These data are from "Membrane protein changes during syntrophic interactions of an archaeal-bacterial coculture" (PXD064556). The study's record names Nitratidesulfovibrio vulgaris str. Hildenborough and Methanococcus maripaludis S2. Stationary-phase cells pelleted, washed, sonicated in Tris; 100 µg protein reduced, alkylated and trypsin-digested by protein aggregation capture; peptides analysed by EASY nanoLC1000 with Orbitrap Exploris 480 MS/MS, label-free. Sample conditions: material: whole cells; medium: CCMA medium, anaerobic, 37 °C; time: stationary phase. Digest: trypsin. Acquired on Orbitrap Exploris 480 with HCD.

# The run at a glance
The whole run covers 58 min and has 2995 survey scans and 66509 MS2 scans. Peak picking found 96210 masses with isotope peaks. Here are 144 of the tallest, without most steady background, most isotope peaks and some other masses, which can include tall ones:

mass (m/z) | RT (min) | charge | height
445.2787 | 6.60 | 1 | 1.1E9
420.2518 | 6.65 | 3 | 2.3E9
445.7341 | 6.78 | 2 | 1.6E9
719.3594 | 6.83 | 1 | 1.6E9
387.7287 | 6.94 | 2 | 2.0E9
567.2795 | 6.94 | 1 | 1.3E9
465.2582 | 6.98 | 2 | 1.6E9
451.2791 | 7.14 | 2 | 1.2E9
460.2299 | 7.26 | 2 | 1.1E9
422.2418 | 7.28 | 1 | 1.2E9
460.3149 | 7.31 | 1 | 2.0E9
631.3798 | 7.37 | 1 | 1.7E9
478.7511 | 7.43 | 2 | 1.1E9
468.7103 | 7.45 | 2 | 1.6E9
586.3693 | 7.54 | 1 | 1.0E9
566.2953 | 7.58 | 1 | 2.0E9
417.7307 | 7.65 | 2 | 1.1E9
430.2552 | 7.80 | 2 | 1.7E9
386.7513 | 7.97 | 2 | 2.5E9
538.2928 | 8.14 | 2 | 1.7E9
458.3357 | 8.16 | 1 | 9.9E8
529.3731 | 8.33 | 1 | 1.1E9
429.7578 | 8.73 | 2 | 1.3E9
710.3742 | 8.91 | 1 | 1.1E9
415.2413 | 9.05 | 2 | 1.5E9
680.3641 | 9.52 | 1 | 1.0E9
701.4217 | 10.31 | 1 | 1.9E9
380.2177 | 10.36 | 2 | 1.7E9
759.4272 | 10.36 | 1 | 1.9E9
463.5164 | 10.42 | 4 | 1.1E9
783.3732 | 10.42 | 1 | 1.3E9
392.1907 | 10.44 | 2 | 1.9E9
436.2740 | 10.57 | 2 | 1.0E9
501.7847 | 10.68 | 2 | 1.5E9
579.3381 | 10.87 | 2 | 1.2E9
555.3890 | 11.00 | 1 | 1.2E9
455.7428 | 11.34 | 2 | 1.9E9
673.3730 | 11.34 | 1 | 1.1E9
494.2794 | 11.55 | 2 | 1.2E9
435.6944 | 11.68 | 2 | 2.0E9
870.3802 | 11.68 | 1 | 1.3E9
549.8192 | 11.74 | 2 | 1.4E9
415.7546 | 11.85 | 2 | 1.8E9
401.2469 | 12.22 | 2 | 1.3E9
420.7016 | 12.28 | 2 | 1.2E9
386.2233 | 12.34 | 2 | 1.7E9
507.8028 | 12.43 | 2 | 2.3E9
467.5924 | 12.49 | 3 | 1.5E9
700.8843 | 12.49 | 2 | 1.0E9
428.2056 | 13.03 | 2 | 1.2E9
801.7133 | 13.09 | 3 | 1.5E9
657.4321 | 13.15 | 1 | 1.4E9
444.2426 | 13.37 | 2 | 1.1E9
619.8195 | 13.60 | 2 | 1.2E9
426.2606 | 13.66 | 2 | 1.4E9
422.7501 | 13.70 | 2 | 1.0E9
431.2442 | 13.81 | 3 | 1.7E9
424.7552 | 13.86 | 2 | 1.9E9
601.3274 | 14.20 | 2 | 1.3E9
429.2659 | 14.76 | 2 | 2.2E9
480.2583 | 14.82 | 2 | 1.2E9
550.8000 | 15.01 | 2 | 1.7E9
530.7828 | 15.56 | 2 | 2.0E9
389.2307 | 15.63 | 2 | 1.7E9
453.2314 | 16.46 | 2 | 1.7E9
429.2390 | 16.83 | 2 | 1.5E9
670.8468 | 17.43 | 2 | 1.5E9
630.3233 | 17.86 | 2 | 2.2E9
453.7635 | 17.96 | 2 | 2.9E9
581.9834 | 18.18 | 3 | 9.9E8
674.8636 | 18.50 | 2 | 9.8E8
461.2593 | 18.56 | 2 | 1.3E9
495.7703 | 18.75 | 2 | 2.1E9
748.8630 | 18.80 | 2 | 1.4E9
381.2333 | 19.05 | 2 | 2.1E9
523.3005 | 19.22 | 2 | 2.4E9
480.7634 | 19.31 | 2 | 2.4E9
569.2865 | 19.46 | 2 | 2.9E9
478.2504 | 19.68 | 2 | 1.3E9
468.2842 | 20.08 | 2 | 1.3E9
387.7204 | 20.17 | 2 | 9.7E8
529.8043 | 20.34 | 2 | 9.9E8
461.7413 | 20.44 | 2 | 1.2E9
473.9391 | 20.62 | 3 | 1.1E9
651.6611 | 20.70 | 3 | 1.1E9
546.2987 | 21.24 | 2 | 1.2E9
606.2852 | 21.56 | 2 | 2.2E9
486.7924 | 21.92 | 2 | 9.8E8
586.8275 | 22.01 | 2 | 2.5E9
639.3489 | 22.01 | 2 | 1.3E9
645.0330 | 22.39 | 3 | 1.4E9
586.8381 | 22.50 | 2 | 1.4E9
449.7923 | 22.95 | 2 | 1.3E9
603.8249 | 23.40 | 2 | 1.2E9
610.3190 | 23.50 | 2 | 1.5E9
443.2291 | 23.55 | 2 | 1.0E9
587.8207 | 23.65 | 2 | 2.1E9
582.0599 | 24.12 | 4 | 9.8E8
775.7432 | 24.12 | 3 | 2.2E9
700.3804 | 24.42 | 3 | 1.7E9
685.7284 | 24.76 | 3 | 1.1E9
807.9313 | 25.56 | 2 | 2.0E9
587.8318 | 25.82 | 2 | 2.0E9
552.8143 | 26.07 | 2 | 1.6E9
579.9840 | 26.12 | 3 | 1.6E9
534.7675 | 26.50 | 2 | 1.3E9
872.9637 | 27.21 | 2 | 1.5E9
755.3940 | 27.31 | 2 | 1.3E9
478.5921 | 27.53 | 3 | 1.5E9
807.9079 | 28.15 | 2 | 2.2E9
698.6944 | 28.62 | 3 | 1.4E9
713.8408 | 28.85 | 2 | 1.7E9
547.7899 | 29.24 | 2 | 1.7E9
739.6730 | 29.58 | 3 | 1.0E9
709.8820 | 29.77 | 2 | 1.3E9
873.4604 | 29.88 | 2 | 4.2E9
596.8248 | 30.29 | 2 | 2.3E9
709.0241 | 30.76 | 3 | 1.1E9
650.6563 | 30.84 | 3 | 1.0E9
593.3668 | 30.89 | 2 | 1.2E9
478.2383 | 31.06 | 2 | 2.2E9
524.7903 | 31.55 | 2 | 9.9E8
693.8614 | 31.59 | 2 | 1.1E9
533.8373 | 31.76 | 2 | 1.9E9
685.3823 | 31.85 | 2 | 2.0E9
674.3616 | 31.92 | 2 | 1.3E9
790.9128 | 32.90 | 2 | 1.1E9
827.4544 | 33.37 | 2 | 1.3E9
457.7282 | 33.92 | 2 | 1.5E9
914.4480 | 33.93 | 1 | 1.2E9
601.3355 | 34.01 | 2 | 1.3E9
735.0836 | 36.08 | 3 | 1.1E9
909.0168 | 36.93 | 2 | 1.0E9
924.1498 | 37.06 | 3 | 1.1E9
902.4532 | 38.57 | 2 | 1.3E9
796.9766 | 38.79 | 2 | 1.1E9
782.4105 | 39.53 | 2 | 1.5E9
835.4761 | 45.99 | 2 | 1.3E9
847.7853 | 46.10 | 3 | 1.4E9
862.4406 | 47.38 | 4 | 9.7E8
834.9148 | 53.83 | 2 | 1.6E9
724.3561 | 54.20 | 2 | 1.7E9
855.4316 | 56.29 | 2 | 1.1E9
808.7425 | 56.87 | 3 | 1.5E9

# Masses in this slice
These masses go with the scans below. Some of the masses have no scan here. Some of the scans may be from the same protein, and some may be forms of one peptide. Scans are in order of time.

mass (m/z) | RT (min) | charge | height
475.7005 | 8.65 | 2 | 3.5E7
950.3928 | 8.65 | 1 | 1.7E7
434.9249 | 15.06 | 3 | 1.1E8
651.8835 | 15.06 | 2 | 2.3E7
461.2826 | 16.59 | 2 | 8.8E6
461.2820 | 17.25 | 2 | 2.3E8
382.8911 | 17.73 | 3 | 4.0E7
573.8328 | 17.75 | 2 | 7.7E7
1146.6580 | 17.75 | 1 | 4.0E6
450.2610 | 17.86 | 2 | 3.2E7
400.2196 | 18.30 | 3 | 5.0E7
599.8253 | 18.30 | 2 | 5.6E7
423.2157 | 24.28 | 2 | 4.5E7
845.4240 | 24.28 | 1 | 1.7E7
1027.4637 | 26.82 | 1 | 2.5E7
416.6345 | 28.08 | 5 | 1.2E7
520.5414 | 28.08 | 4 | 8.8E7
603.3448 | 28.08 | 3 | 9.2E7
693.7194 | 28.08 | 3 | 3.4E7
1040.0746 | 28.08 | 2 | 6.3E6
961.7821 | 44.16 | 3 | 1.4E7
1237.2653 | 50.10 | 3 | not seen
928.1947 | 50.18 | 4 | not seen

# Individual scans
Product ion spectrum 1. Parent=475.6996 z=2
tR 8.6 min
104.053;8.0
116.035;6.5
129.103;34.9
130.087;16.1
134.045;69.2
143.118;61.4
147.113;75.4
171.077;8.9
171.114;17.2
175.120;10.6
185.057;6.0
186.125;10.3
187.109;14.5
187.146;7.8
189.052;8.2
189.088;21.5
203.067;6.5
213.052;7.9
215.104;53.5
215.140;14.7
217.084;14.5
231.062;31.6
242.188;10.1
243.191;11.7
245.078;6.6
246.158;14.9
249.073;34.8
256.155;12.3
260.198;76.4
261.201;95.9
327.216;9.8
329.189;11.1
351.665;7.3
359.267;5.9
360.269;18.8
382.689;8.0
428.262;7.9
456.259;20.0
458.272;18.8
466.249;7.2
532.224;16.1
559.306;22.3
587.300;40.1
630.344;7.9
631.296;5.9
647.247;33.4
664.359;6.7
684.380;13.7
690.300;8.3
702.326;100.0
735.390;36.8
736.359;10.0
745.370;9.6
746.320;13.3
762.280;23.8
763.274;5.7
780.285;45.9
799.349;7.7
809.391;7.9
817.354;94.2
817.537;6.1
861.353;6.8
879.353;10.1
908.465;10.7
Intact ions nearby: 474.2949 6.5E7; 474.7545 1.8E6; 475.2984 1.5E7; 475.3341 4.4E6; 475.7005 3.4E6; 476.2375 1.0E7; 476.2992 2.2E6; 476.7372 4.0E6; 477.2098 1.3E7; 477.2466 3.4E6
Ions assigned:
134.05 y1 +D
249.07 y2 +D
780.29 y6
879.35 y7 +V
171.11 b2 +AV
327.22 b3 +R
456.26 b4 +E
587.30 b5 +M
702.33 b6 +D
351.67 b6(2+)
817.35 b7 +D
116.04 y1-H2O
231.06 y2-H2O
762.28 y6-H2O
799.35 b7-H2O
143.12 a2
428.26 a4
559.31 a5
532.22 int(REMD)
104.05 imm(M)
Proposed sequence: AVREMDDD
Probability correct: 99%
Could also be: -
From: PilZ domain-containing protein (DVU_0240, Q72FH3, Nitratidesulfovibrio vulgaris)

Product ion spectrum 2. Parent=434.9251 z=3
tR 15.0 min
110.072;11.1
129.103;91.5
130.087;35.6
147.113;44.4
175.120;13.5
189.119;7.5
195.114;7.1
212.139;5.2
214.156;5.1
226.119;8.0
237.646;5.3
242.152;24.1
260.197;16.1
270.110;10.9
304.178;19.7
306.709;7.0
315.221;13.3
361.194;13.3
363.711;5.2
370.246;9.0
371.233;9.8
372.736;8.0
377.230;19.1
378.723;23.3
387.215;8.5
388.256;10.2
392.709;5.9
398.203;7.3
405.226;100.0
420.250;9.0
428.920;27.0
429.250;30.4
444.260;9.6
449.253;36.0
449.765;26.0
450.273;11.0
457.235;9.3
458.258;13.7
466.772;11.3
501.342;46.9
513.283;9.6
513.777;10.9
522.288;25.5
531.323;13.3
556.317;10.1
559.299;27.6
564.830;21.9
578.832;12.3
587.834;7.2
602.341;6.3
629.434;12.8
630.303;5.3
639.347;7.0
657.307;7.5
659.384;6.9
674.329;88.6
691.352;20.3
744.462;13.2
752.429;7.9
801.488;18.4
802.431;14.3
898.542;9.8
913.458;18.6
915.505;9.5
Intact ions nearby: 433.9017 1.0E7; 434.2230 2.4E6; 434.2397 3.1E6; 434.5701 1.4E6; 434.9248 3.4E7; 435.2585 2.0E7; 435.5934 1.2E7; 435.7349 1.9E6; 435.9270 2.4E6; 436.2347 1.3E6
Ions assigned:
147.11 y1 +K
260.20 y2 +I
388.26 y3 +Q
501.34 y4 +L
629.43 y5 +K
315.22 y5(2+)
744.46 y6 +D
372.74 y6(2+)
801.49 y7 +G
898.54 y8 +P
449.77 y8(2+)
304.18 b2 +RF
405.23 b3 +T
559.30 b5 +PG
674.33 b6 +D
802.43 b7 +K
915.51 b8 +L
458.26 b8(2+)
522.29 b9(2+) +Q
578.83 b10(2+) +I
129.10 y1-H2O
130.09 y1-NH3
370.25 y3-H2O
371.23 y3-NH3
306.71 y5-NH3(2+)
564.83 y10-H2O(2+)
387.22 b3-H2O
657.31 b6-NH3
392.71 b7-H2O(2+)
449.25 b8-H2O(2+)
513.28 b9-H2O(2+)
513.78 b9-NH3(2+)
377.23 a3
428.92 parent-H2O(3+)
429.25 parent-NH3(3+)
214.16 int(LQ-CO)
242.15 int(LQ)
270.11 int(PGD)
398.20 int(PGDK)
639.35 int(PGDKLQ)
Proposed sequence: RFTPGDKLQIK
Probability correct: 99%
Could also be: -
From: PilZ domain-containing protein (DVU_0240, Q72FH3, Nitratidesulfovibrio vulgaris)

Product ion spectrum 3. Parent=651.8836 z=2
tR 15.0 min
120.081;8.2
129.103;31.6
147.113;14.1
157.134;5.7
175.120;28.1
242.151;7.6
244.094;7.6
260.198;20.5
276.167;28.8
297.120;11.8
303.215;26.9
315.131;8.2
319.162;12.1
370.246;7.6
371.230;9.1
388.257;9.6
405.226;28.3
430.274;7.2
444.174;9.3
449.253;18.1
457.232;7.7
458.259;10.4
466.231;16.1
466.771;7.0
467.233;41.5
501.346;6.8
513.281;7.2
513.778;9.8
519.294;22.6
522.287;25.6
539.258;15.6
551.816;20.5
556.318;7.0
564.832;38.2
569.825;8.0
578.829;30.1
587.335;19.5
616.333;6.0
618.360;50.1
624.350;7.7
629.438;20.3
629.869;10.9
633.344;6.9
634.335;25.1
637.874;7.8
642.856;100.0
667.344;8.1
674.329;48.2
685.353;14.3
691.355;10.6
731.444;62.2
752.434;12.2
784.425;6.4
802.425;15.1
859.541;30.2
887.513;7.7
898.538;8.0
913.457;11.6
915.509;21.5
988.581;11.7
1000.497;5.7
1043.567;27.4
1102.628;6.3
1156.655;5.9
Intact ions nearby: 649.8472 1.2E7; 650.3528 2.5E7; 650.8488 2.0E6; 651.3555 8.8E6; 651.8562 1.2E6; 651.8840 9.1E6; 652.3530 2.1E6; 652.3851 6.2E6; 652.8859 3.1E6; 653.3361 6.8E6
The same neutral mass as scan 2, in a different charge state and at about the same time. Recurring here: scan 2's b9(2+), b10(2+), y1, y2, y3, y4, y5 and y8.
Ions assigned:
147.11 y1 +K
260.20 y2 +I
388.26 y3 +Q
501.35 y4 +L
629.44 y5 +K
898.54 y8 +PGD
405.23 b3 +RFT
674.33 b6 +PGD
802.43 b7 +K
915.51 b8 +L
458.26 b8(2+)
1043.57 b9 +Q
522.29 b9(2+)
1156.66 b10 +I
578.83 b10(2+)
129.10 y1-H2O
370.25 y3-H2O
371.23 y3-NH3
564.83 y10-H2O(2+)
449.25 b8-H2O(2+)
513.28 b9-H2O(2+)
513.78 b9-NH3(2+)
569.83 b10-H2O(2+)
887.51 a8
120.08 imm(F)
Proposed sequence: RFTPGDKLQIK
Probability correct: 99%
Could also be: -
From: PilZ domain-containing protein (DVU_0240, Q72FH3, Nitratidesulfovibrio vulgaris)

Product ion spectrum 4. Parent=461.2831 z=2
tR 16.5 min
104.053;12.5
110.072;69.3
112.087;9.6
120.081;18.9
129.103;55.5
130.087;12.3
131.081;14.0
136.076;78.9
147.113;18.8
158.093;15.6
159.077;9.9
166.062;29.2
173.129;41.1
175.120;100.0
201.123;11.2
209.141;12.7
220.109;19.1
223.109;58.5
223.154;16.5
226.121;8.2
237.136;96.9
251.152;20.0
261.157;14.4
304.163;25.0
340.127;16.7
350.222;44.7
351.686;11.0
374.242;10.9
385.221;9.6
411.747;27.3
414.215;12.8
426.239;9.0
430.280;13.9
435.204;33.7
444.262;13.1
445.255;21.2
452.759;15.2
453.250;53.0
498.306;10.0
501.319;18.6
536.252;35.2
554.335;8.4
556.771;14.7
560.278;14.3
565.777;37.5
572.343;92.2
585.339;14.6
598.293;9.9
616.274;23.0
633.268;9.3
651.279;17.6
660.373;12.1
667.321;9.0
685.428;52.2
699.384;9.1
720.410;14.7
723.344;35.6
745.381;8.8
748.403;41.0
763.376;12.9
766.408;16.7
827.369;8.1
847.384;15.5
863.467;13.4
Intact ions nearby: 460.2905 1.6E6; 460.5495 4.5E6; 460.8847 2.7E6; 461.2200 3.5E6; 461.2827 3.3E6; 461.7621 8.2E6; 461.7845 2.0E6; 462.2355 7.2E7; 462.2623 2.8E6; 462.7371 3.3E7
Ions assigned:
147.11 y1 +K
261.16 y2 +N
374.24 y3 +L
572.34 y5 +PT
685.43 y6 +I
411.75 y7(2+) +H
237.14 b2 +VH
350.22 b3 +I
129.10 y1-H2O
130.09 y1-NH3
554.34 y5-H2O
209.14 a2
426.24 int(PTLN)
110.07 imm(H)
Proposed sequence: VHIPTLNK
Probability correct: 99%
Could also be: -
From: PilZ domain-containing protein (DVU_0240, Q72FH3, Nitratidesulfovibrio vulgaris)
Looks chimeric with: YLHSDIDTMER [z=3] - y1 175.12, y2 304.16, b3 414.22, y3 435.20, y4 536.25, b5 616.27, y5 651.28

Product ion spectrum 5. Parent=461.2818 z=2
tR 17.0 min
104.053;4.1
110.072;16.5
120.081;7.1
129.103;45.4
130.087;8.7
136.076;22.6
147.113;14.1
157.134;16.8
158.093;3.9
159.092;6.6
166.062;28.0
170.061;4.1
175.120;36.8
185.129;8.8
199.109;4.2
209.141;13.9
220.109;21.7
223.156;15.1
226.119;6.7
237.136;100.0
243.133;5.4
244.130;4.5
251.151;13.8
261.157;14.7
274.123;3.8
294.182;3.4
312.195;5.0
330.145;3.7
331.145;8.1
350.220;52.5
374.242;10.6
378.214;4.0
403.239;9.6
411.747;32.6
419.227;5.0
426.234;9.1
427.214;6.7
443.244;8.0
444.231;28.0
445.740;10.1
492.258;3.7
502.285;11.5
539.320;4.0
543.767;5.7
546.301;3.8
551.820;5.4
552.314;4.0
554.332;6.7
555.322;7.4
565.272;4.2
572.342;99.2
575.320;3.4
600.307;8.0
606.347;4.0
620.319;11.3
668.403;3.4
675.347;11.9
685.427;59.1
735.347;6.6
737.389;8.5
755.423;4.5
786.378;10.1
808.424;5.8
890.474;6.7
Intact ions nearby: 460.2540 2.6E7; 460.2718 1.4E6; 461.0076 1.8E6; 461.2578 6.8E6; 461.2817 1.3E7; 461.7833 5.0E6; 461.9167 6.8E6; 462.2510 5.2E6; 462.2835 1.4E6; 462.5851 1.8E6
Same precursor as scan 4. Shared peaks include that scan's b2, b3, y1, y2, y3, y5, y6 and y7(2+).
Ions assigned:
147.11 y1 +K
261.16 y2 +N
374.24 y3 +L
572.34 y5 +PT
685.43 y6 +I
411.75 y7(2+) +H
237.14 b2 +VH
350.22 b3 +I
129.10 y1-H2O
130.09 y1-NH3
244.13 y2-NH3
554.33 y5-H2O
668.40 y6-NH3
209.14 a2
199.11 int(PT)
223.16 int(HI-CO)
251.15 int(HI)
294.18 int(IPT-H2O)
312.20 int(IPT)
426.23 int(PTLN)
110.07 imm(H)
Proposed sequence: VHIPTLNK
Probability correct: 99%
Could also be: -
From: PilZ domain-containing protein (DVU_0240, Q72FH3, Nitratidesulfovibrio vulgaris)

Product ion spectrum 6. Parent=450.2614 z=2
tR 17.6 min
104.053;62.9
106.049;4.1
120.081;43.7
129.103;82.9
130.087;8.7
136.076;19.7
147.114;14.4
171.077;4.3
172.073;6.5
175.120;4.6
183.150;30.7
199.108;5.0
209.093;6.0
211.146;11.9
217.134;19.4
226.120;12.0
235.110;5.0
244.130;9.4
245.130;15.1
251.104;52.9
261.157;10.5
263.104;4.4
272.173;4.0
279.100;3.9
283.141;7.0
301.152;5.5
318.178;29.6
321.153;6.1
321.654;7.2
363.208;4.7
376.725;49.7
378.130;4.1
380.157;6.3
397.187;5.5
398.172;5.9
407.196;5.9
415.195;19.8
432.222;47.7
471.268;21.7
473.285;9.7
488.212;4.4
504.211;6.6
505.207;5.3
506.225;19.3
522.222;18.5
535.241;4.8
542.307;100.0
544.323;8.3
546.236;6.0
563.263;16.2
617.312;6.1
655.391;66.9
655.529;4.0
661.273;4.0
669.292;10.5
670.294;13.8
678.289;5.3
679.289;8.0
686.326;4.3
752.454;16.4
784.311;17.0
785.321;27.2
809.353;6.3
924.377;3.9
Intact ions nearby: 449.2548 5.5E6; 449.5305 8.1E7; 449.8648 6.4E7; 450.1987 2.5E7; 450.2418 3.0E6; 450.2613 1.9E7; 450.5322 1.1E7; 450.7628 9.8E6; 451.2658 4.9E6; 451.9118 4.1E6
Ions assigned:
175.12 y1 +R
272.17 y2 +P
471.27 y4 +AQ
542.31 y5 +A
655.39 y6 +I
752.45 y7 +P
376.73 y7(2+)
245.13 b2 +FP
217.13 a2
120.08 imm(F)
Proposed sequence: FPIAAQPR
Probability correct: 99%
Could also be: -
From: PilZ domain-containing protein (DVU_0240, Q72FH3, Nitratidesulfovibrio vulgaris)
Looks chimeric with: DYKDFDMNGNK [z=3] - y1 147.11, y2 261.16, b2 279.10, y3 318.18, b3 407.20, y4 432.22, b4 522.22, y5 563.26, b5 669.29, y6 678.29

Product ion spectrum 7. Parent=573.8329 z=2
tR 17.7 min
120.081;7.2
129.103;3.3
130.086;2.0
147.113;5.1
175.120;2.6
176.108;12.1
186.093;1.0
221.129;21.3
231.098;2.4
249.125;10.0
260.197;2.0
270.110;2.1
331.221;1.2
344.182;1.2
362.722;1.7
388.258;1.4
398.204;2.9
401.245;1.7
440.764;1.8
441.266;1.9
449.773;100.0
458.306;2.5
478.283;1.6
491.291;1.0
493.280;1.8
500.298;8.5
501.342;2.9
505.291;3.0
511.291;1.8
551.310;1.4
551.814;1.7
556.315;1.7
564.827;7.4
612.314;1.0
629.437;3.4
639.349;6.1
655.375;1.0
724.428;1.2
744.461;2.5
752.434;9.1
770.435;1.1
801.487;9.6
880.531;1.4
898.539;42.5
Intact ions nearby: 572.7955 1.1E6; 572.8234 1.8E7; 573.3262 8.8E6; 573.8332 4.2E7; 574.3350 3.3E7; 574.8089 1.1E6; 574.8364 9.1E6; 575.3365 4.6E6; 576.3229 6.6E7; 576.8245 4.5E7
Compared with scan 3, this peptide measures about 156.10 Da lighter. Recurring here: that scan's y1, y2, y3, y4, y5 and y8. Moved by the same mass: scan 3's b3 to 249.13 (b2 here).
Ions assigned:
147.11 y1 +K
260.20 y2 +I
388.26 y3 +Q
501.34 y4 +L
629.44 y5 +K
744.46 y6 +D
801.49 y7 +G
401.25 y7(2+)
898.54 y8 +P
449.77 y8(2+)
500.30 y9(2+) +T
249.13 b2 +FT
129.10 y1-H2O
130.09 y1-NH3
880.53 y8-H2O
440.76 y8-H2O(2+)
491.29 y9-H2O(2+)
221.13 a2
564.83 parent-H2O(2+)
270.11 int(PGD)
398.20 int(PGDK)
511.29 int(PGDKL)
639.35 int(PGDKLQ)
120.08 imm(F)
441.27 y8-H2O(2+) M+1
Proposed sequence: FTPGDKLQIK
Probability correct: 99%
Could also be: -
From: PilZ domain-containing protein (DVU_0240, Q72FH3, Nitratidesulfovibrio vulgaris)

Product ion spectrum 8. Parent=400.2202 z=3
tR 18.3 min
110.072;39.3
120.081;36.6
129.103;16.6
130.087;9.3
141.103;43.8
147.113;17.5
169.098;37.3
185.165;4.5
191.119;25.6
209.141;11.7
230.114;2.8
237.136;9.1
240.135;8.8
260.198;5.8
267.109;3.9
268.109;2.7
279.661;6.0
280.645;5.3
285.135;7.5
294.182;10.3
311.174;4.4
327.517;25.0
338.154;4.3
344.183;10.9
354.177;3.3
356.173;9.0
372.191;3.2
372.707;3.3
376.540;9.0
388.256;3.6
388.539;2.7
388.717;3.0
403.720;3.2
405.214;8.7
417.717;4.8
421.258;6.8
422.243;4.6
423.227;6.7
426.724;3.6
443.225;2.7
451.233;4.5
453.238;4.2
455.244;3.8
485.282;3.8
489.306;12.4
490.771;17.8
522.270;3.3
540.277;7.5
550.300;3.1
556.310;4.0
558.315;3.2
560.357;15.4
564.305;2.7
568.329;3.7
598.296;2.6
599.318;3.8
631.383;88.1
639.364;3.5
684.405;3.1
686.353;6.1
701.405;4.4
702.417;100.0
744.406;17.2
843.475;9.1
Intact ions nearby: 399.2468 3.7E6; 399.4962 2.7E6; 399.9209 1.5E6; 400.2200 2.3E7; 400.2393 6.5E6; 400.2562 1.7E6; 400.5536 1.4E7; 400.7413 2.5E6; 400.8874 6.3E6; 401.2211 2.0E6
Ions assigned:
147.11 y1 +K
294.18 y2 +F
423.23 y3 +E
280.65 y4(2+) +H
744.41 y6 +LA
372.71 y6(2+)
843.48 y7 +V
422.24 y7(2+)
490.77 y8(2+) +H
327.52 y8(3+)
564.31 y9(2+) +F
376.54 y9(3+)
356.17 b3 +AFH
455.24 b4 +V
568.33 b5 +L
639.36 b6 +A
388.72 b7(2+) +H
453.24 b8(2+) +E
129.10 y1-H2O
130.09 y1-NH3
405.21 y3-H2O
191.12 a2
421.26 int(HVLA)
451.23 int(LAHE)
110.07 imm(H)
120.08 imm(F)
Proposed sequence: AFHVLAHEFK
Probability correct: 99%
Could also be: -
From: PilZ domain-containing protein (DVU_0240, Q72FH3, Nitratidesulfovibrio vulgaris)

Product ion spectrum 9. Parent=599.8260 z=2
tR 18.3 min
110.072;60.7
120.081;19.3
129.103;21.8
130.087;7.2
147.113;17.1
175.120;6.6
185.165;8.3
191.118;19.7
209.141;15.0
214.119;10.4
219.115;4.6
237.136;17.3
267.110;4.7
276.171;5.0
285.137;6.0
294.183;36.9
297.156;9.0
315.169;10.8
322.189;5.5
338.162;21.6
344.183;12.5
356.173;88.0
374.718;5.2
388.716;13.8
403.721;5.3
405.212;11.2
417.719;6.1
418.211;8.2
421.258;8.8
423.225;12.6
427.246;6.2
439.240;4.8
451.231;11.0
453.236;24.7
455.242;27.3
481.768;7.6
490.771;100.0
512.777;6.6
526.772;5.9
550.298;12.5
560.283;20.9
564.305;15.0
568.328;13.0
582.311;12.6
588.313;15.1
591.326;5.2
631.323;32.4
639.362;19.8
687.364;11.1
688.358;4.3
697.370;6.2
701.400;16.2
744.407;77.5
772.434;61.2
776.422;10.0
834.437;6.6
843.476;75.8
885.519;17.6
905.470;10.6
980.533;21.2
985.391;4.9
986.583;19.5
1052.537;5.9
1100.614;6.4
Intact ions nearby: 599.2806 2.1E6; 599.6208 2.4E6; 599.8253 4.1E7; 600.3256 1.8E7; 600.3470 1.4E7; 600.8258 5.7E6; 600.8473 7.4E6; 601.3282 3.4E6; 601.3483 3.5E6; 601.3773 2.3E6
The same neutral mass as scan 8, at another charge and at about the same time. Shared peaks include scan 8's b8(2+), y1, y2, y3, y6, y7, y8(2+) and y9(2+).
Ions assigned:
147.11 y1 +K
294.18 y2 +F
423.23 y3 +E
560.28 y4 +H
631.32 y5 +A
744.41 y6 +L
843.48 y7 +V
980.53 y8 +H
490.77 y8(2+)
564.31 y9(2+) +F
219.12 b2 +AF
356.17 b3 +H
455.24 b4 +V
568.33 b5 +L
639.36 b6 +A
776.42 b7 +H
388.72 b7(2+)
905.47 b8 +E
453.24 b8(2+)
1052.54 b9 +F
526.77 b9(2+)
129.10 y1-H2O
130.09 y1-NH3
276.17 y2-H2O
405.21 y3-H2O
481.77 y8-H2O(2+)
338.16 b3-H2O
191.12 a2
427.25 a4
209.14 int(HV-CO)
237.14 int(HV)
267.11 int(HE)
285.14 int(FH)
322.19 int(LAH)
421.26 int(HVLA)
451.23 int(LAHE)
110.07 imm(H)
120.08 imm(F)
Proposed sequence: AFHVLAHEFK
Probability correct: 99%
Could also be: -
From: PilZ domain-containing protein (DVU_0240, Q72FH3, Nitratidesulfovibrio vulgaris)

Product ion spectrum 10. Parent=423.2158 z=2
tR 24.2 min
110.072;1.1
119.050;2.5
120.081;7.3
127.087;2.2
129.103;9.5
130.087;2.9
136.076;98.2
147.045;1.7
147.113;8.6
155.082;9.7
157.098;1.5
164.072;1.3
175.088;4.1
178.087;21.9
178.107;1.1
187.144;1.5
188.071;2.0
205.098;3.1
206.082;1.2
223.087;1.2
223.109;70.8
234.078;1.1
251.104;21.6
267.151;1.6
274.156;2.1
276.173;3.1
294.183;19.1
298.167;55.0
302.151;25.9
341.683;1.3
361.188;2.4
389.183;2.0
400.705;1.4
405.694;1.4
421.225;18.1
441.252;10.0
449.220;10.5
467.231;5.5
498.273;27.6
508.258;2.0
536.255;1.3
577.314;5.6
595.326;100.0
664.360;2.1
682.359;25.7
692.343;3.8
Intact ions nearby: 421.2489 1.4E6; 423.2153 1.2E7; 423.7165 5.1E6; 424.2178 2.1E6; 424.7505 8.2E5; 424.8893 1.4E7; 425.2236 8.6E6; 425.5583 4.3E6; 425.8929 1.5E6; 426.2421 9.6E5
Ions assigned:
147.11 y1 +K
294.18 y2 +F
441.25 y3 +F
498.27 y4 +G
595.33 y5 +P
298.17 y5(2+)
682.36 y6 +S
341.68 y6(2+)
251.10 b2 +YS
129.10 y1-H2O
130.09 y1-NH3
276.17 y2-H2O
223.11 a2
127.09 int(PG-CO)
155.08 int(PG)
205.10 int(GF)
302.15 int(PGF)
389.18 int(SPGF)
449.22 int(PGFF)
120.08 imm(F)
136.08 imm(Y)
Proposed sequence: YSPGFFK
Probability correct: 99%
Could also be: -
From: PilZ domain-containing protein (DVU_0240, Q72FH3, Nitratidesulfovibrio vulgaris)

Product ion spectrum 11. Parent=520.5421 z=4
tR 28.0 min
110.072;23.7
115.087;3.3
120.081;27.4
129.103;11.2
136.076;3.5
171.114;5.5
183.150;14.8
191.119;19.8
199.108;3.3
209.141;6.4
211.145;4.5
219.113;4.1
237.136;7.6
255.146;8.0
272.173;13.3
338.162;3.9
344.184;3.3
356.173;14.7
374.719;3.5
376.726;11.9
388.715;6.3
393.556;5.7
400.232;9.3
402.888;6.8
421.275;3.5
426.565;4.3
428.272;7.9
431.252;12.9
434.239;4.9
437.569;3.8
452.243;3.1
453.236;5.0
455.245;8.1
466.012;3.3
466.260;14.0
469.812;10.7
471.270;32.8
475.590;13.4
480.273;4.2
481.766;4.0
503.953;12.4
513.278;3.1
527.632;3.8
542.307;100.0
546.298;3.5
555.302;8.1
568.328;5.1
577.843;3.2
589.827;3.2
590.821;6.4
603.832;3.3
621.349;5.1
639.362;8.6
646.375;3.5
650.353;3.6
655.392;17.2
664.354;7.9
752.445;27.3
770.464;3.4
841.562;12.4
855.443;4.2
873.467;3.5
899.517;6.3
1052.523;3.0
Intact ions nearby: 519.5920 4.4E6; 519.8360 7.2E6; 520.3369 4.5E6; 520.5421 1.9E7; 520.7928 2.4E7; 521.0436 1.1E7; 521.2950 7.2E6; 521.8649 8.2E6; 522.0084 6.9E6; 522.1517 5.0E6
Relative to scan 8, this peptide measures about 880.50 Da heavier. Recurring here: scan 8's b3, b4, b5, b6, b7(2+) and b8(2+).
Ions assigned:
272.17 y2 +PR
400.23 y3 +Q
471.27 y4 +A
542.31 y5 +A
655.39 y6 +I
752.45 y7 +P
376.73 y7(2+)
899.52 y8 +F
466.01 y16(4+)
219.11 b2 +AF
356.17 b3 +H
455.25 b4 +V
568.33 b5 +L
639.36 b6 +A
388.72 b7(2+) +H
453.24 b8(2+) +E
590.82 b10(2+) +FK
664.35 b11(2+) +F
475.59 b12(3+) +P
255.15 y2-NH3
338.16 b3-H2O
621.35 b6-H2O
191.12 a2
183.15 int(PI-CO)
209.14 int(HV-CO)
211.15 int(PI)
237.14 int(HV)
110.07 imm(H)
120.08 imm(F)
Proposed sequence: AFHVLAHEFKFPIAAQPR
Probability correct: 99%
Could also be: -
From: PilZ domain-containing protein (DVU_0240, Q72FH3, Nitratidesulfovibrio vulgaris)

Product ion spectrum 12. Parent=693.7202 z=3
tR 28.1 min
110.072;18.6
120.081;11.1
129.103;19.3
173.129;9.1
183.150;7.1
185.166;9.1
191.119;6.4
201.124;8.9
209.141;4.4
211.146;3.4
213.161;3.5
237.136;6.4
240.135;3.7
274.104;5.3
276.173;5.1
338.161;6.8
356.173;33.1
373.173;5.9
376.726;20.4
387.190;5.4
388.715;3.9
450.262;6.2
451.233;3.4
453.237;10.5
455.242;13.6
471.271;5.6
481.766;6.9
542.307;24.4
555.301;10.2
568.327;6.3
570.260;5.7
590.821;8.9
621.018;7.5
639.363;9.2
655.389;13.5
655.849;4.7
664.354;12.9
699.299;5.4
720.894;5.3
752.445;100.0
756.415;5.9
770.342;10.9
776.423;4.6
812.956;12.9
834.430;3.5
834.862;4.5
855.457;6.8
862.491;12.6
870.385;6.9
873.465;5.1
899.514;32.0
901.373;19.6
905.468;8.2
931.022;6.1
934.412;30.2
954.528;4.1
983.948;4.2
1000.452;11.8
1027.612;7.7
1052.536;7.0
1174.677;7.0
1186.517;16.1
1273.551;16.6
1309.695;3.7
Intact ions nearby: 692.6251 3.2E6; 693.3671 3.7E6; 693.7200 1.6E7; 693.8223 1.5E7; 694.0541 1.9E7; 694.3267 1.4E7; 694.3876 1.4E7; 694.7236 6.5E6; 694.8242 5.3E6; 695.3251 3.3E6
Same neutral mass as scan 11, in a different charge state and at about the same time. Shared peaks include that scan's b10(2+), b11(2+), y4, y5, y6, y7, y7(2+) and y8.
Ions assigned:
471.27 y4
542.31 y5 +A
655.39 y6 +I
752.45 y7 +P
376.73 y7(2+)
899.51 y8 +F
450.26 y8(2+)
1027.61 y9 +K
1174.68 y10 +F
720.89 y12(2+) +HE
756.42 y13(2+) +A
812.96 y14(2+) +L
862.49 y15(2+) +V
931.02 y16(2+) +H
621.02 y16(3+)
356.17 b3 +AFH
455.24 b4 +V
568.33 b5 +L
639.36 b6 +A
776.42 b7 +H
388.72 b7(2+)
905.47 b8 +E
453.24 b8(2+)
1052.54 b9 +F
590.82 b10(2+) +K
664.35 b11(2+) +F
338.16 b3-H2O
1309.70 b11-H2O
191.12 a2
183.15 int(PI-CO)
185.17 int(VL-CO)
209.14 int(HV-CO)
211.15 int(PI)
213.16 int(VL)
237.14 int(HV)
276.17 int(FK)
451.23 int(LAHE)
110.07 imm(H)
120.08 imm(F)
Proposed sequence: AFHVLAHEFKFPIAAQPR
Probability correct: 99%
Could also be: -
From: PilZ domain-containing protein (DVU_0240, Q72FH3, Nitratidesulfovibrio vulgaris)
Looks chimeric with: ISGEVMAEYMEK [z=2] - b2 201.12, b4 387.19, y4 570.26, y6 770.34, y8 1000.45, y10 1186.52, y11 1273.55

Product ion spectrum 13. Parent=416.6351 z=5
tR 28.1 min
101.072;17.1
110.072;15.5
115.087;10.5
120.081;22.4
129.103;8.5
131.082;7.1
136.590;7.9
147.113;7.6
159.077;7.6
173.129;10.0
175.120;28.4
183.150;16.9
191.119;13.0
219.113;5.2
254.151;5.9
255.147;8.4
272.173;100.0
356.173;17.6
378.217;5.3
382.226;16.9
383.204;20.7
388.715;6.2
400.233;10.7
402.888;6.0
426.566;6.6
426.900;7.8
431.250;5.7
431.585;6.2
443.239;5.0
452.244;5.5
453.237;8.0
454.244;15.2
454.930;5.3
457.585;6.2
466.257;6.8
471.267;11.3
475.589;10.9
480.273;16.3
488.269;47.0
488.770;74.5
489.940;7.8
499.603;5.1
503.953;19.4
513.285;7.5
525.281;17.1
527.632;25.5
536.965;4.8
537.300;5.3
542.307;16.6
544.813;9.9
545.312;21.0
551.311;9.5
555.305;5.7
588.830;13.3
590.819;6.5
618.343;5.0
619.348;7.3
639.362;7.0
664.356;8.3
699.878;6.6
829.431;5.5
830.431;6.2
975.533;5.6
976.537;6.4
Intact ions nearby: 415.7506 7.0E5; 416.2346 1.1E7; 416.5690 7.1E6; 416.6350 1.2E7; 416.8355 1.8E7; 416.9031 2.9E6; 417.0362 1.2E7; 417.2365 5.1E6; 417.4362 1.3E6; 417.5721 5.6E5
The same neutral mass as scan 11, at another charge and at about the same time. Recurring here: that scan's b8(2+), b10(2+), b11(2+), b12(3+), y2, y3, y4 and y5.
Ions assigned:
175.12 y1 +R
272.17 y2 +P
136.59 y2(2+)
400.23 y3 +Q
471.27 y4 +A
542.31 y5 +A
219.11 b2 +AF
356.17 b3 +H
639.36 b6 +VLA
388.72 b7(2+) +H
453.24 b8(2+) +E
590.82 b10(2+) +FK
664.36 b11(2+) +F
443.24 b11(3+)
475.59 b12(3+) +P
513.29 b13(3+) +I
536.97 b14(3+) +A
255.15 y2-NH3
383.20 y3-NH3
454.24 y4-NH3
525.28 y5-NH3
191.12 a2
101.07 imm(Q)
110.07 imm(H)
120.08 imm(F)
537.30 b14(3+) M+1
Proposed sequence: AFHVLAHEFKFPIAAQPR
Probability correct: 99%
Could also be: -
From: PilZ domain-containing protein (DVU_0240, Q72FH3, Nitratidesulfovibrio vulgaris)

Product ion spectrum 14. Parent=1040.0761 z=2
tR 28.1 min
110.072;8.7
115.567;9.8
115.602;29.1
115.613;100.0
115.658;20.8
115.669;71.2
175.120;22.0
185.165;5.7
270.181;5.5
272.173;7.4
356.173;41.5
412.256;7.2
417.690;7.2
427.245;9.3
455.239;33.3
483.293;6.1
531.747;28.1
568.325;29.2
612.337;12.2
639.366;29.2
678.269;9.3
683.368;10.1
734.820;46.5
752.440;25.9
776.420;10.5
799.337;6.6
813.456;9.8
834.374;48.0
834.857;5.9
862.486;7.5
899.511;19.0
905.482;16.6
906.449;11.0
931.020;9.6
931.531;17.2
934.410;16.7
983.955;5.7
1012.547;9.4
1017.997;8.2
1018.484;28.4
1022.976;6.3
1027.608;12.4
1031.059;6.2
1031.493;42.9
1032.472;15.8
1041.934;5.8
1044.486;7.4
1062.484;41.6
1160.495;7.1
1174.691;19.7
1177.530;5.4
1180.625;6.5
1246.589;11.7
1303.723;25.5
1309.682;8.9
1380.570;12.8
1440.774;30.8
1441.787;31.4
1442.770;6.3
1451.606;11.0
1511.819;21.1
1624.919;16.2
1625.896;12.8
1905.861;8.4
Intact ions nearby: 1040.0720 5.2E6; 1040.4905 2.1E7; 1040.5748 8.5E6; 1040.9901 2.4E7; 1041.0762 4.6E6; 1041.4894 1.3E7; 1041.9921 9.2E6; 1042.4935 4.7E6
The same neutral mass as scan 12, in a different charge state and at about the same time. Recurring here: scan 12's b6, b7, y7, y8, y9, y10, y15(2+) and y16(2+).
Ions assigned:
175.12 y1 +R
272.17 y2 +P
752.44 y7
899.51 y8 +F
1027.61 y9 +K
1174.69 y10 +F
1303.72 y11 +E
1440.77 y12 +H
1511.82 y13 +A
1624.92 y14 +L
862.49 y15(2+) +V
931.02 y16(2+) +H
356.17 b3 +AFH
455.24 b4 +V
568.33 b5 +L
639.37 b6 +A
776.42 b7 +H
1180.63 b10 +EFK
1309.68 b11-H2O
427.25 a4
1031.06 parent-H2O(2+)
110.07 imm(H)
1441.79 y12 M+1
Proposed sequence: AFHVLAHEFKFPIAAQPR
Probability correct: 99%
Could also be: -
From: PilZ domain-containing protein (DVU_0240, Q72FH3, Nitratidesulfovibrio vulgaris)

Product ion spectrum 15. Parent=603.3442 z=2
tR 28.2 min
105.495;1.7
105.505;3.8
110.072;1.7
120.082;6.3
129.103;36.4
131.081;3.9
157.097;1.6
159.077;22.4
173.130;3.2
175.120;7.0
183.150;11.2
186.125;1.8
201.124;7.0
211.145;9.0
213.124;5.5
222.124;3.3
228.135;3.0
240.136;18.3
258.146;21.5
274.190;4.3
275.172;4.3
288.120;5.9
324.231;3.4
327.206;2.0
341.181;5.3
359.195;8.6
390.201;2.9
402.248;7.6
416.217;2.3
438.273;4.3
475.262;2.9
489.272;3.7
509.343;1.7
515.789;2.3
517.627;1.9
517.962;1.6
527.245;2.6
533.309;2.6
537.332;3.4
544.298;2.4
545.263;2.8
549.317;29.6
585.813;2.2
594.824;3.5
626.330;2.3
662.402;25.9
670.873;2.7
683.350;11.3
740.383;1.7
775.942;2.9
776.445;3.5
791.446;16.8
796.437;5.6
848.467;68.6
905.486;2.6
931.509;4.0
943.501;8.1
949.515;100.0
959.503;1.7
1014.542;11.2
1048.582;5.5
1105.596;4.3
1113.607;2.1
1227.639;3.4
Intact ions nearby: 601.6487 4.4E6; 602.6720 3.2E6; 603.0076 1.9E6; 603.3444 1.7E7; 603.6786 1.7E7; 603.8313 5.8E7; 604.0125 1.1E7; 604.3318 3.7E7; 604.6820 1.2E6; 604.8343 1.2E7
Ions assigned: none made
Proposed sequence: no reliable match

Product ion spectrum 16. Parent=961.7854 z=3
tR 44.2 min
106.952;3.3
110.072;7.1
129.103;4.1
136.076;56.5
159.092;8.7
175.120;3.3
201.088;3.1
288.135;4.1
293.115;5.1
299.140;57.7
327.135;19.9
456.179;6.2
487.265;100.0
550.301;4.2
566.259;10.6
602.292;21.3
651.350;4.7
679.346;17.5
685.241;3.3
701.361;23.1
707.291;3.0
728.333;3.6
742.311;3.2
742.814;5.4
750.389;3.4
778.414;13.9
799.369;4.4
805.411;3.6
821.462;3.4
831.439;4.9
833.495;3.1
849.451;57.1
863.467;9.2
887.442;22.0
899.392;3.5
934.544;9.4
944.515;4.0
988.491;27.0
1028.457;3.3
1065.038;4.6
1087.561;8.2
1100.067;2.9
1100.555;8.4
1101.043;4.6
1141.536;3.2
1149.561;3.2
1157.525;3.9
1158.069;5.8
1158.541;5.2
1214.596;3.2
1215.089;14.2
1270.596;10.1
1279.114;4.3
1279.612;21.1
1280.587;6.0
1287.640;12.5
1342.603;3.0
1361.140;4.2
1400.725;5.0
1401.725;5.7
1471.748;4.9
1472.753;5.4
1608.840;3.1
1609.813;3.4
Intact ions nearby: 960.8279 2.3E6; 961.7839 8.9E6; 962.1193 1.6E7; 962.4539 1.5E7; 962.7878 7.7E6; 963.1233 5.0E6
Ions assigned:
175.12 y1 +R
487.27 y5
602.29 y6 +D
701.36 y7 +V
887.44 y8 +W
988.49 y9 +T
1087.56 y10 +V
1287.64 y12 +AE
1400.73 y13 +I
1214.60 y22(2+)
1279.11 y23(2+) +E
327.14 b2 +YY
456.18 b3 +E
742.31 b12(2+)
1141.54 b19(2+)
299.14 a2
201.09 int(AE)
288.14 int(TW)
293.12 int(YE)
110.07 imm(H)
136.08 imm(Y)
159.09 imm(W)
742.81 b12(2+) M+1
1401.73 y13 M+1
Proposed sequence: YYENDADQYLHAIAEVTWVDPSAGR
Probability correct: 99%
Could also be: -
From: PilZ domain-containing protein (DVU_0240, Q72FH3, Nitratidesulfovibrio vulgaris)

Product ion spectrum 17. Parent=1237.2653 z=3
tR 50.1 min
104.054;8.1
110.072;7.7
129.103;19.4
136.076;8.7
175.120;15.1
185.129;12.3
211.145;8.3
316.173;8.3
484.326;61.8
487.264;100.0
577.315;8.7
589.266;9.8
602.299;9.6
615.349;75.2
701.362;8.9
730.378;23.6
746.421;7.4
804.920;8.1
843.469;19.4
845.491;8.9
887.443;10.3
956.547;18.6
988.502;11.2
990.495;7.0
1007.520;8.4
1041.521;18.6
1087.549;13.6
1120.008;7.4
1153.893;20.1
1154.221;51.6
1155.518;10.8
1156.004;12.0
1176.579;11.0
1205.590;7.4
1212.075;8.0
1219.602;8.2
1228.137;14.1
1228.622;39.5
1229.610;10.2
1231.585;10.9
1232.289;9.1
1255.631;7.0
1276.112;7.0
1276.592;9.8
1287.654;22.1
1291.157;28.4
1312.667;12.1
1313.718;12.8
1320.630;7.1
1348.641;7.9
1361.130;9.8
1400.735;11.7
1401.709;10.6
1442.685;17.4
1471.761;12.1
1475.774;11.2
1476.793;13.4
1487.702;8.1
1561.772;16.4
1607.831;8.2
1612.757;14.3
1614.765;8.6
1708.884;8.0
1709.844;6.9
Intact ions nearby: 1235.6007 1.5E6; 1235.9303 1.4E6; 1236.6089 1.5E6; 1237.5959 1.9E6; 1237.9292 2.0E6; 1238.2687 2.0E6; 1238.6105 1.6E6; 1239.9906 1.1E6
Against scan 16, the neutral mass is about 826.44 Da heavier. Shared peaks include scan 16's y5, y6, y7, y8, y9, y10, y12 and y13. Shifted by that mass, divided by the ion's charge: scan 16's b12(2+) to 1155.52 (b19(2+) here).
Ions assigned:
175.12 y1 +R
487.26 y5
602.30 y6 +D
701.36 y7 +V
887.44 y8 +W
988.50 y9 +T
1087.55 y10 +V
1287.65 y12 +AE
1400.74 y13 +I
1471.76 y14 +A
804.92 y15(2+) +H
1153.89 y30(3+)
990.50 b8
1120.01 b18(2+)
1155.52 b19(2+) +A
1212.08 b20(2+) +I
1205.59 y22-H2O(2+)
1231.59 parent-NH3(3+)
577.32 int(PGFFK)
110.07 imm(H)
136.08 imm(Y)
1154.22 y30(3+) M+1
Proposed sequence: YSPGFFKYYENDADQYLHAIAEVTWVDPSAGR
Probability correct: 90%
Could also be: -
From: PilZ domain-containing protein (DVU_0240, Q72FH3, Nitratidesulfovibrio vulgaris)
Looks chimeric with: LGMNSDFTMYDQLLLDPELTR [z=2] - y5 615.35, y6 730.38, y7 843.47, y8 956.55

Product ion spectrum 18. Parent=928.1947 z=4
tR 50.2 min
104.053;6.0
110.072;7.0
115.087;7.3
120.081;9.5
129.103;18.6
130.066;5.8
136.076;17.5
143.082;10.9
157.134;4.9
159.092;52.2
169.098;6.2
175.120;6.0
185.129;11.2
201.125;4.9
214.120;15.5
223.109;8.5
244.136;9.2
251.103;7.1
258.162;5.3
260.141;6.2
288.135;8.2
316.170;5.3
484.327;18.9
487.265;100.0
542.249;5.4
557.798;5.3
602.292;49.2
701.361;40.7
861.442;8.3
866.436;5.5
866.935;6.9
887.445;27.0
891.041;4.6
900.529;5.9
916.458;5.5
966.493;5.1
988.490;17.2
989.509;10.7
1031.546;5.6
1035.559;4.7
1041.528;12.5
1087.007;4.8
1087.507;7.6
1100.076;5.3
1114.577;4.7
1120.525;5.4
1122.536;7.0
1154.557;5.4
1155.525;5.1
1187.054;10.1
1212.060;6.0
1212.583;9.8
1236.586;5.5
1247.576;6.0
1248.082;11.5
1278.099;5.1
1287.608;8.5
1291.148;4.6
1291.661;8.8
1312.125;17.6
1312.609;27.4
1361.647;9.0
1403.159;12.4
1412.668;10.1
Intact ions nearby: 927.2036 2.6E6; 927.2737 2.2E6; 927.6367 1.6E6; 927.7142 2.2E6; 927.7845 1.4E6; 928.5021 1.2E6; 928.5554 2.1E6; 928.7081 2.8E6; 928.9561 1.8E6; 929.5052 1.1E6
Same neutral mass as scan 17, at another charge and at about the same time. Shared peaks include that scan's b19(2+), b20(2+), y1, y5, y6, y7, y8 and y9.
Ions assigned:
175.12 y1 +R
487.27 y5
244.14 y5(2+)
602.29 y6 +D
701.36 y7 +V
887.45 y8 +W
988.49 y9 +T
251.10 b2 +YS
1155.53 b19(2+)
1212.06 b20(2+) +I
1247.58 b21(2+) +A
1361.65 b23(2+) +EV
1403.16 b24-H2O(2+)
223.11 a2
157.13 int(AI-CO)
185.13 int(AI)
201.13 int(VT)
260.14 int(TW-CO)
288.14 int(TW)
110.07 imm(H)
120.08 imm(F)
136.08 imm(Y)
159.09 imm(W)
1248.08 b21(2+) M+1
Proposed sequence: YSPGFFKYYENDADQYLHAIAEVTWVDPSAGR
Probability correct: 90%
Could also be: -
From: PilZ domain-containing protein (DVU_0240, Q72FH3, Nitratidesulfovibrio vulgaris)

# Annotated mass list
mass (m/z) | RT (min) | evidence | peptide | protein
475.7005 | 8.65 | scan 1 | AVREMDDD | PilZ domain-containing protein (Q72FH3)
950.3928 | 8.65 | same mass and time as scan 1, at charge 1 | AVREMDDD | PilZ domain-containing protein (Q72FH3)
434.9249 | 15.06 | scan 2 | RFTPGDKLQIK | PilZ domain-containing protein (Q72FH3)
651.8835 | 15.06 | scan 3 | RFTPGDKLQIK | PilZ domain-containing protein (Q72FH3)
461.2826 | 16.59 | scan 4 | VHIPTLNK | PilZ domain-containing protein (Q72FH3)
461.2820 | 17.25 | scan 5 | VHIPTLNK | PilZ domain-containing protein (Q72FH3)
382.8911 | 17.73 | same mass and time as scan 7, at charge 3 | FTPGDKLQIK | PilZ domain-containing protein (Q72FH3)
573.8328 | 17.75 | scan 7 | FTPGDKLQIK | PilZ domain-containing protein (Q72FH3)
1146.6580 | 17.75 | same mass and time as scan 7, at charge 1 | FTPGDKLQIK | PilZ domain-containing protein (Q72FH3)
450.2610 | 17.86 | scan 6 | FPIAAQPR | PilZ domain-containing protein (Q72FH3)
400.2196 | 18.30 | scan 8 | AFHVLAHEFK | PilZ domain-containing protein (Q72FH3)
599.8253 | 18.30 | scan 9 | AFHVLAHEFK | PilZ domain-containing protein (Q72FH3)
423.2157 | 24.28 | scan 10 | YSPGFFK | PilZ domain-containing protein (Q72FH3)
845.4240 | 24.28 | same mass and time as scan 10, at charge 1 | YSPGFFK | PilZ domain-containing protein (Q72FH3)
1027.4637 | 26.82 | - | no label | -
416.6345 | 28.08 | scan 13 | AFHVLAHEFKFPIAAQPR | PilZ domain-containing protein (Q72FH3)
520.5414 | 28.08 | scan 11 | AFHVLAHEFKFPIAAQPR | PilZ domain-containing protein (Q72FH3)
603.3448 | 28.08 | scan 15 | no label | -
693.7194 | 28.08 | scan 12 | AFHVLAHEFKFPIAAQPR | PilZ domain-containing protein (Q72FH3)
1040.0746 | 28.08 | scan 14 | AFHVLAHEFKFPIAAQPR | PilZ domain-containing protein (Q72FH3)
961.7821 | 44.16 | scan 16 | YYENDADQYLHAIAEVTWVDPSAGR | PilZ domain-containing protein (Q72FH3)
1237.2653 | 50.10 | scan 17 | YSPGFFKYYENDADQYLHAIAEVTWVDPSAGR | PilZ domain-containing protein (Q72FH3)
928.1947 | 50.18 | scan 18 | YSPGFFKYYENDADQYLHAIAEVTWVDPSAGR | PilZ domain-containing protein (Q72FH3)

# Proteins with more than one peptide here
- Scans 1, 2, 3, 4, 5, 6, 7, 8, 9, 10, 11, 12, 13, 14, 16, 17 and 18: 10 peptides of PilZ domain-containing protein (DVU_0240, Q72FH3, Nitratidesulfovibrio vulgaris). These scans cover residues 46-63, 83-133 and 158-165 of its 165 residues.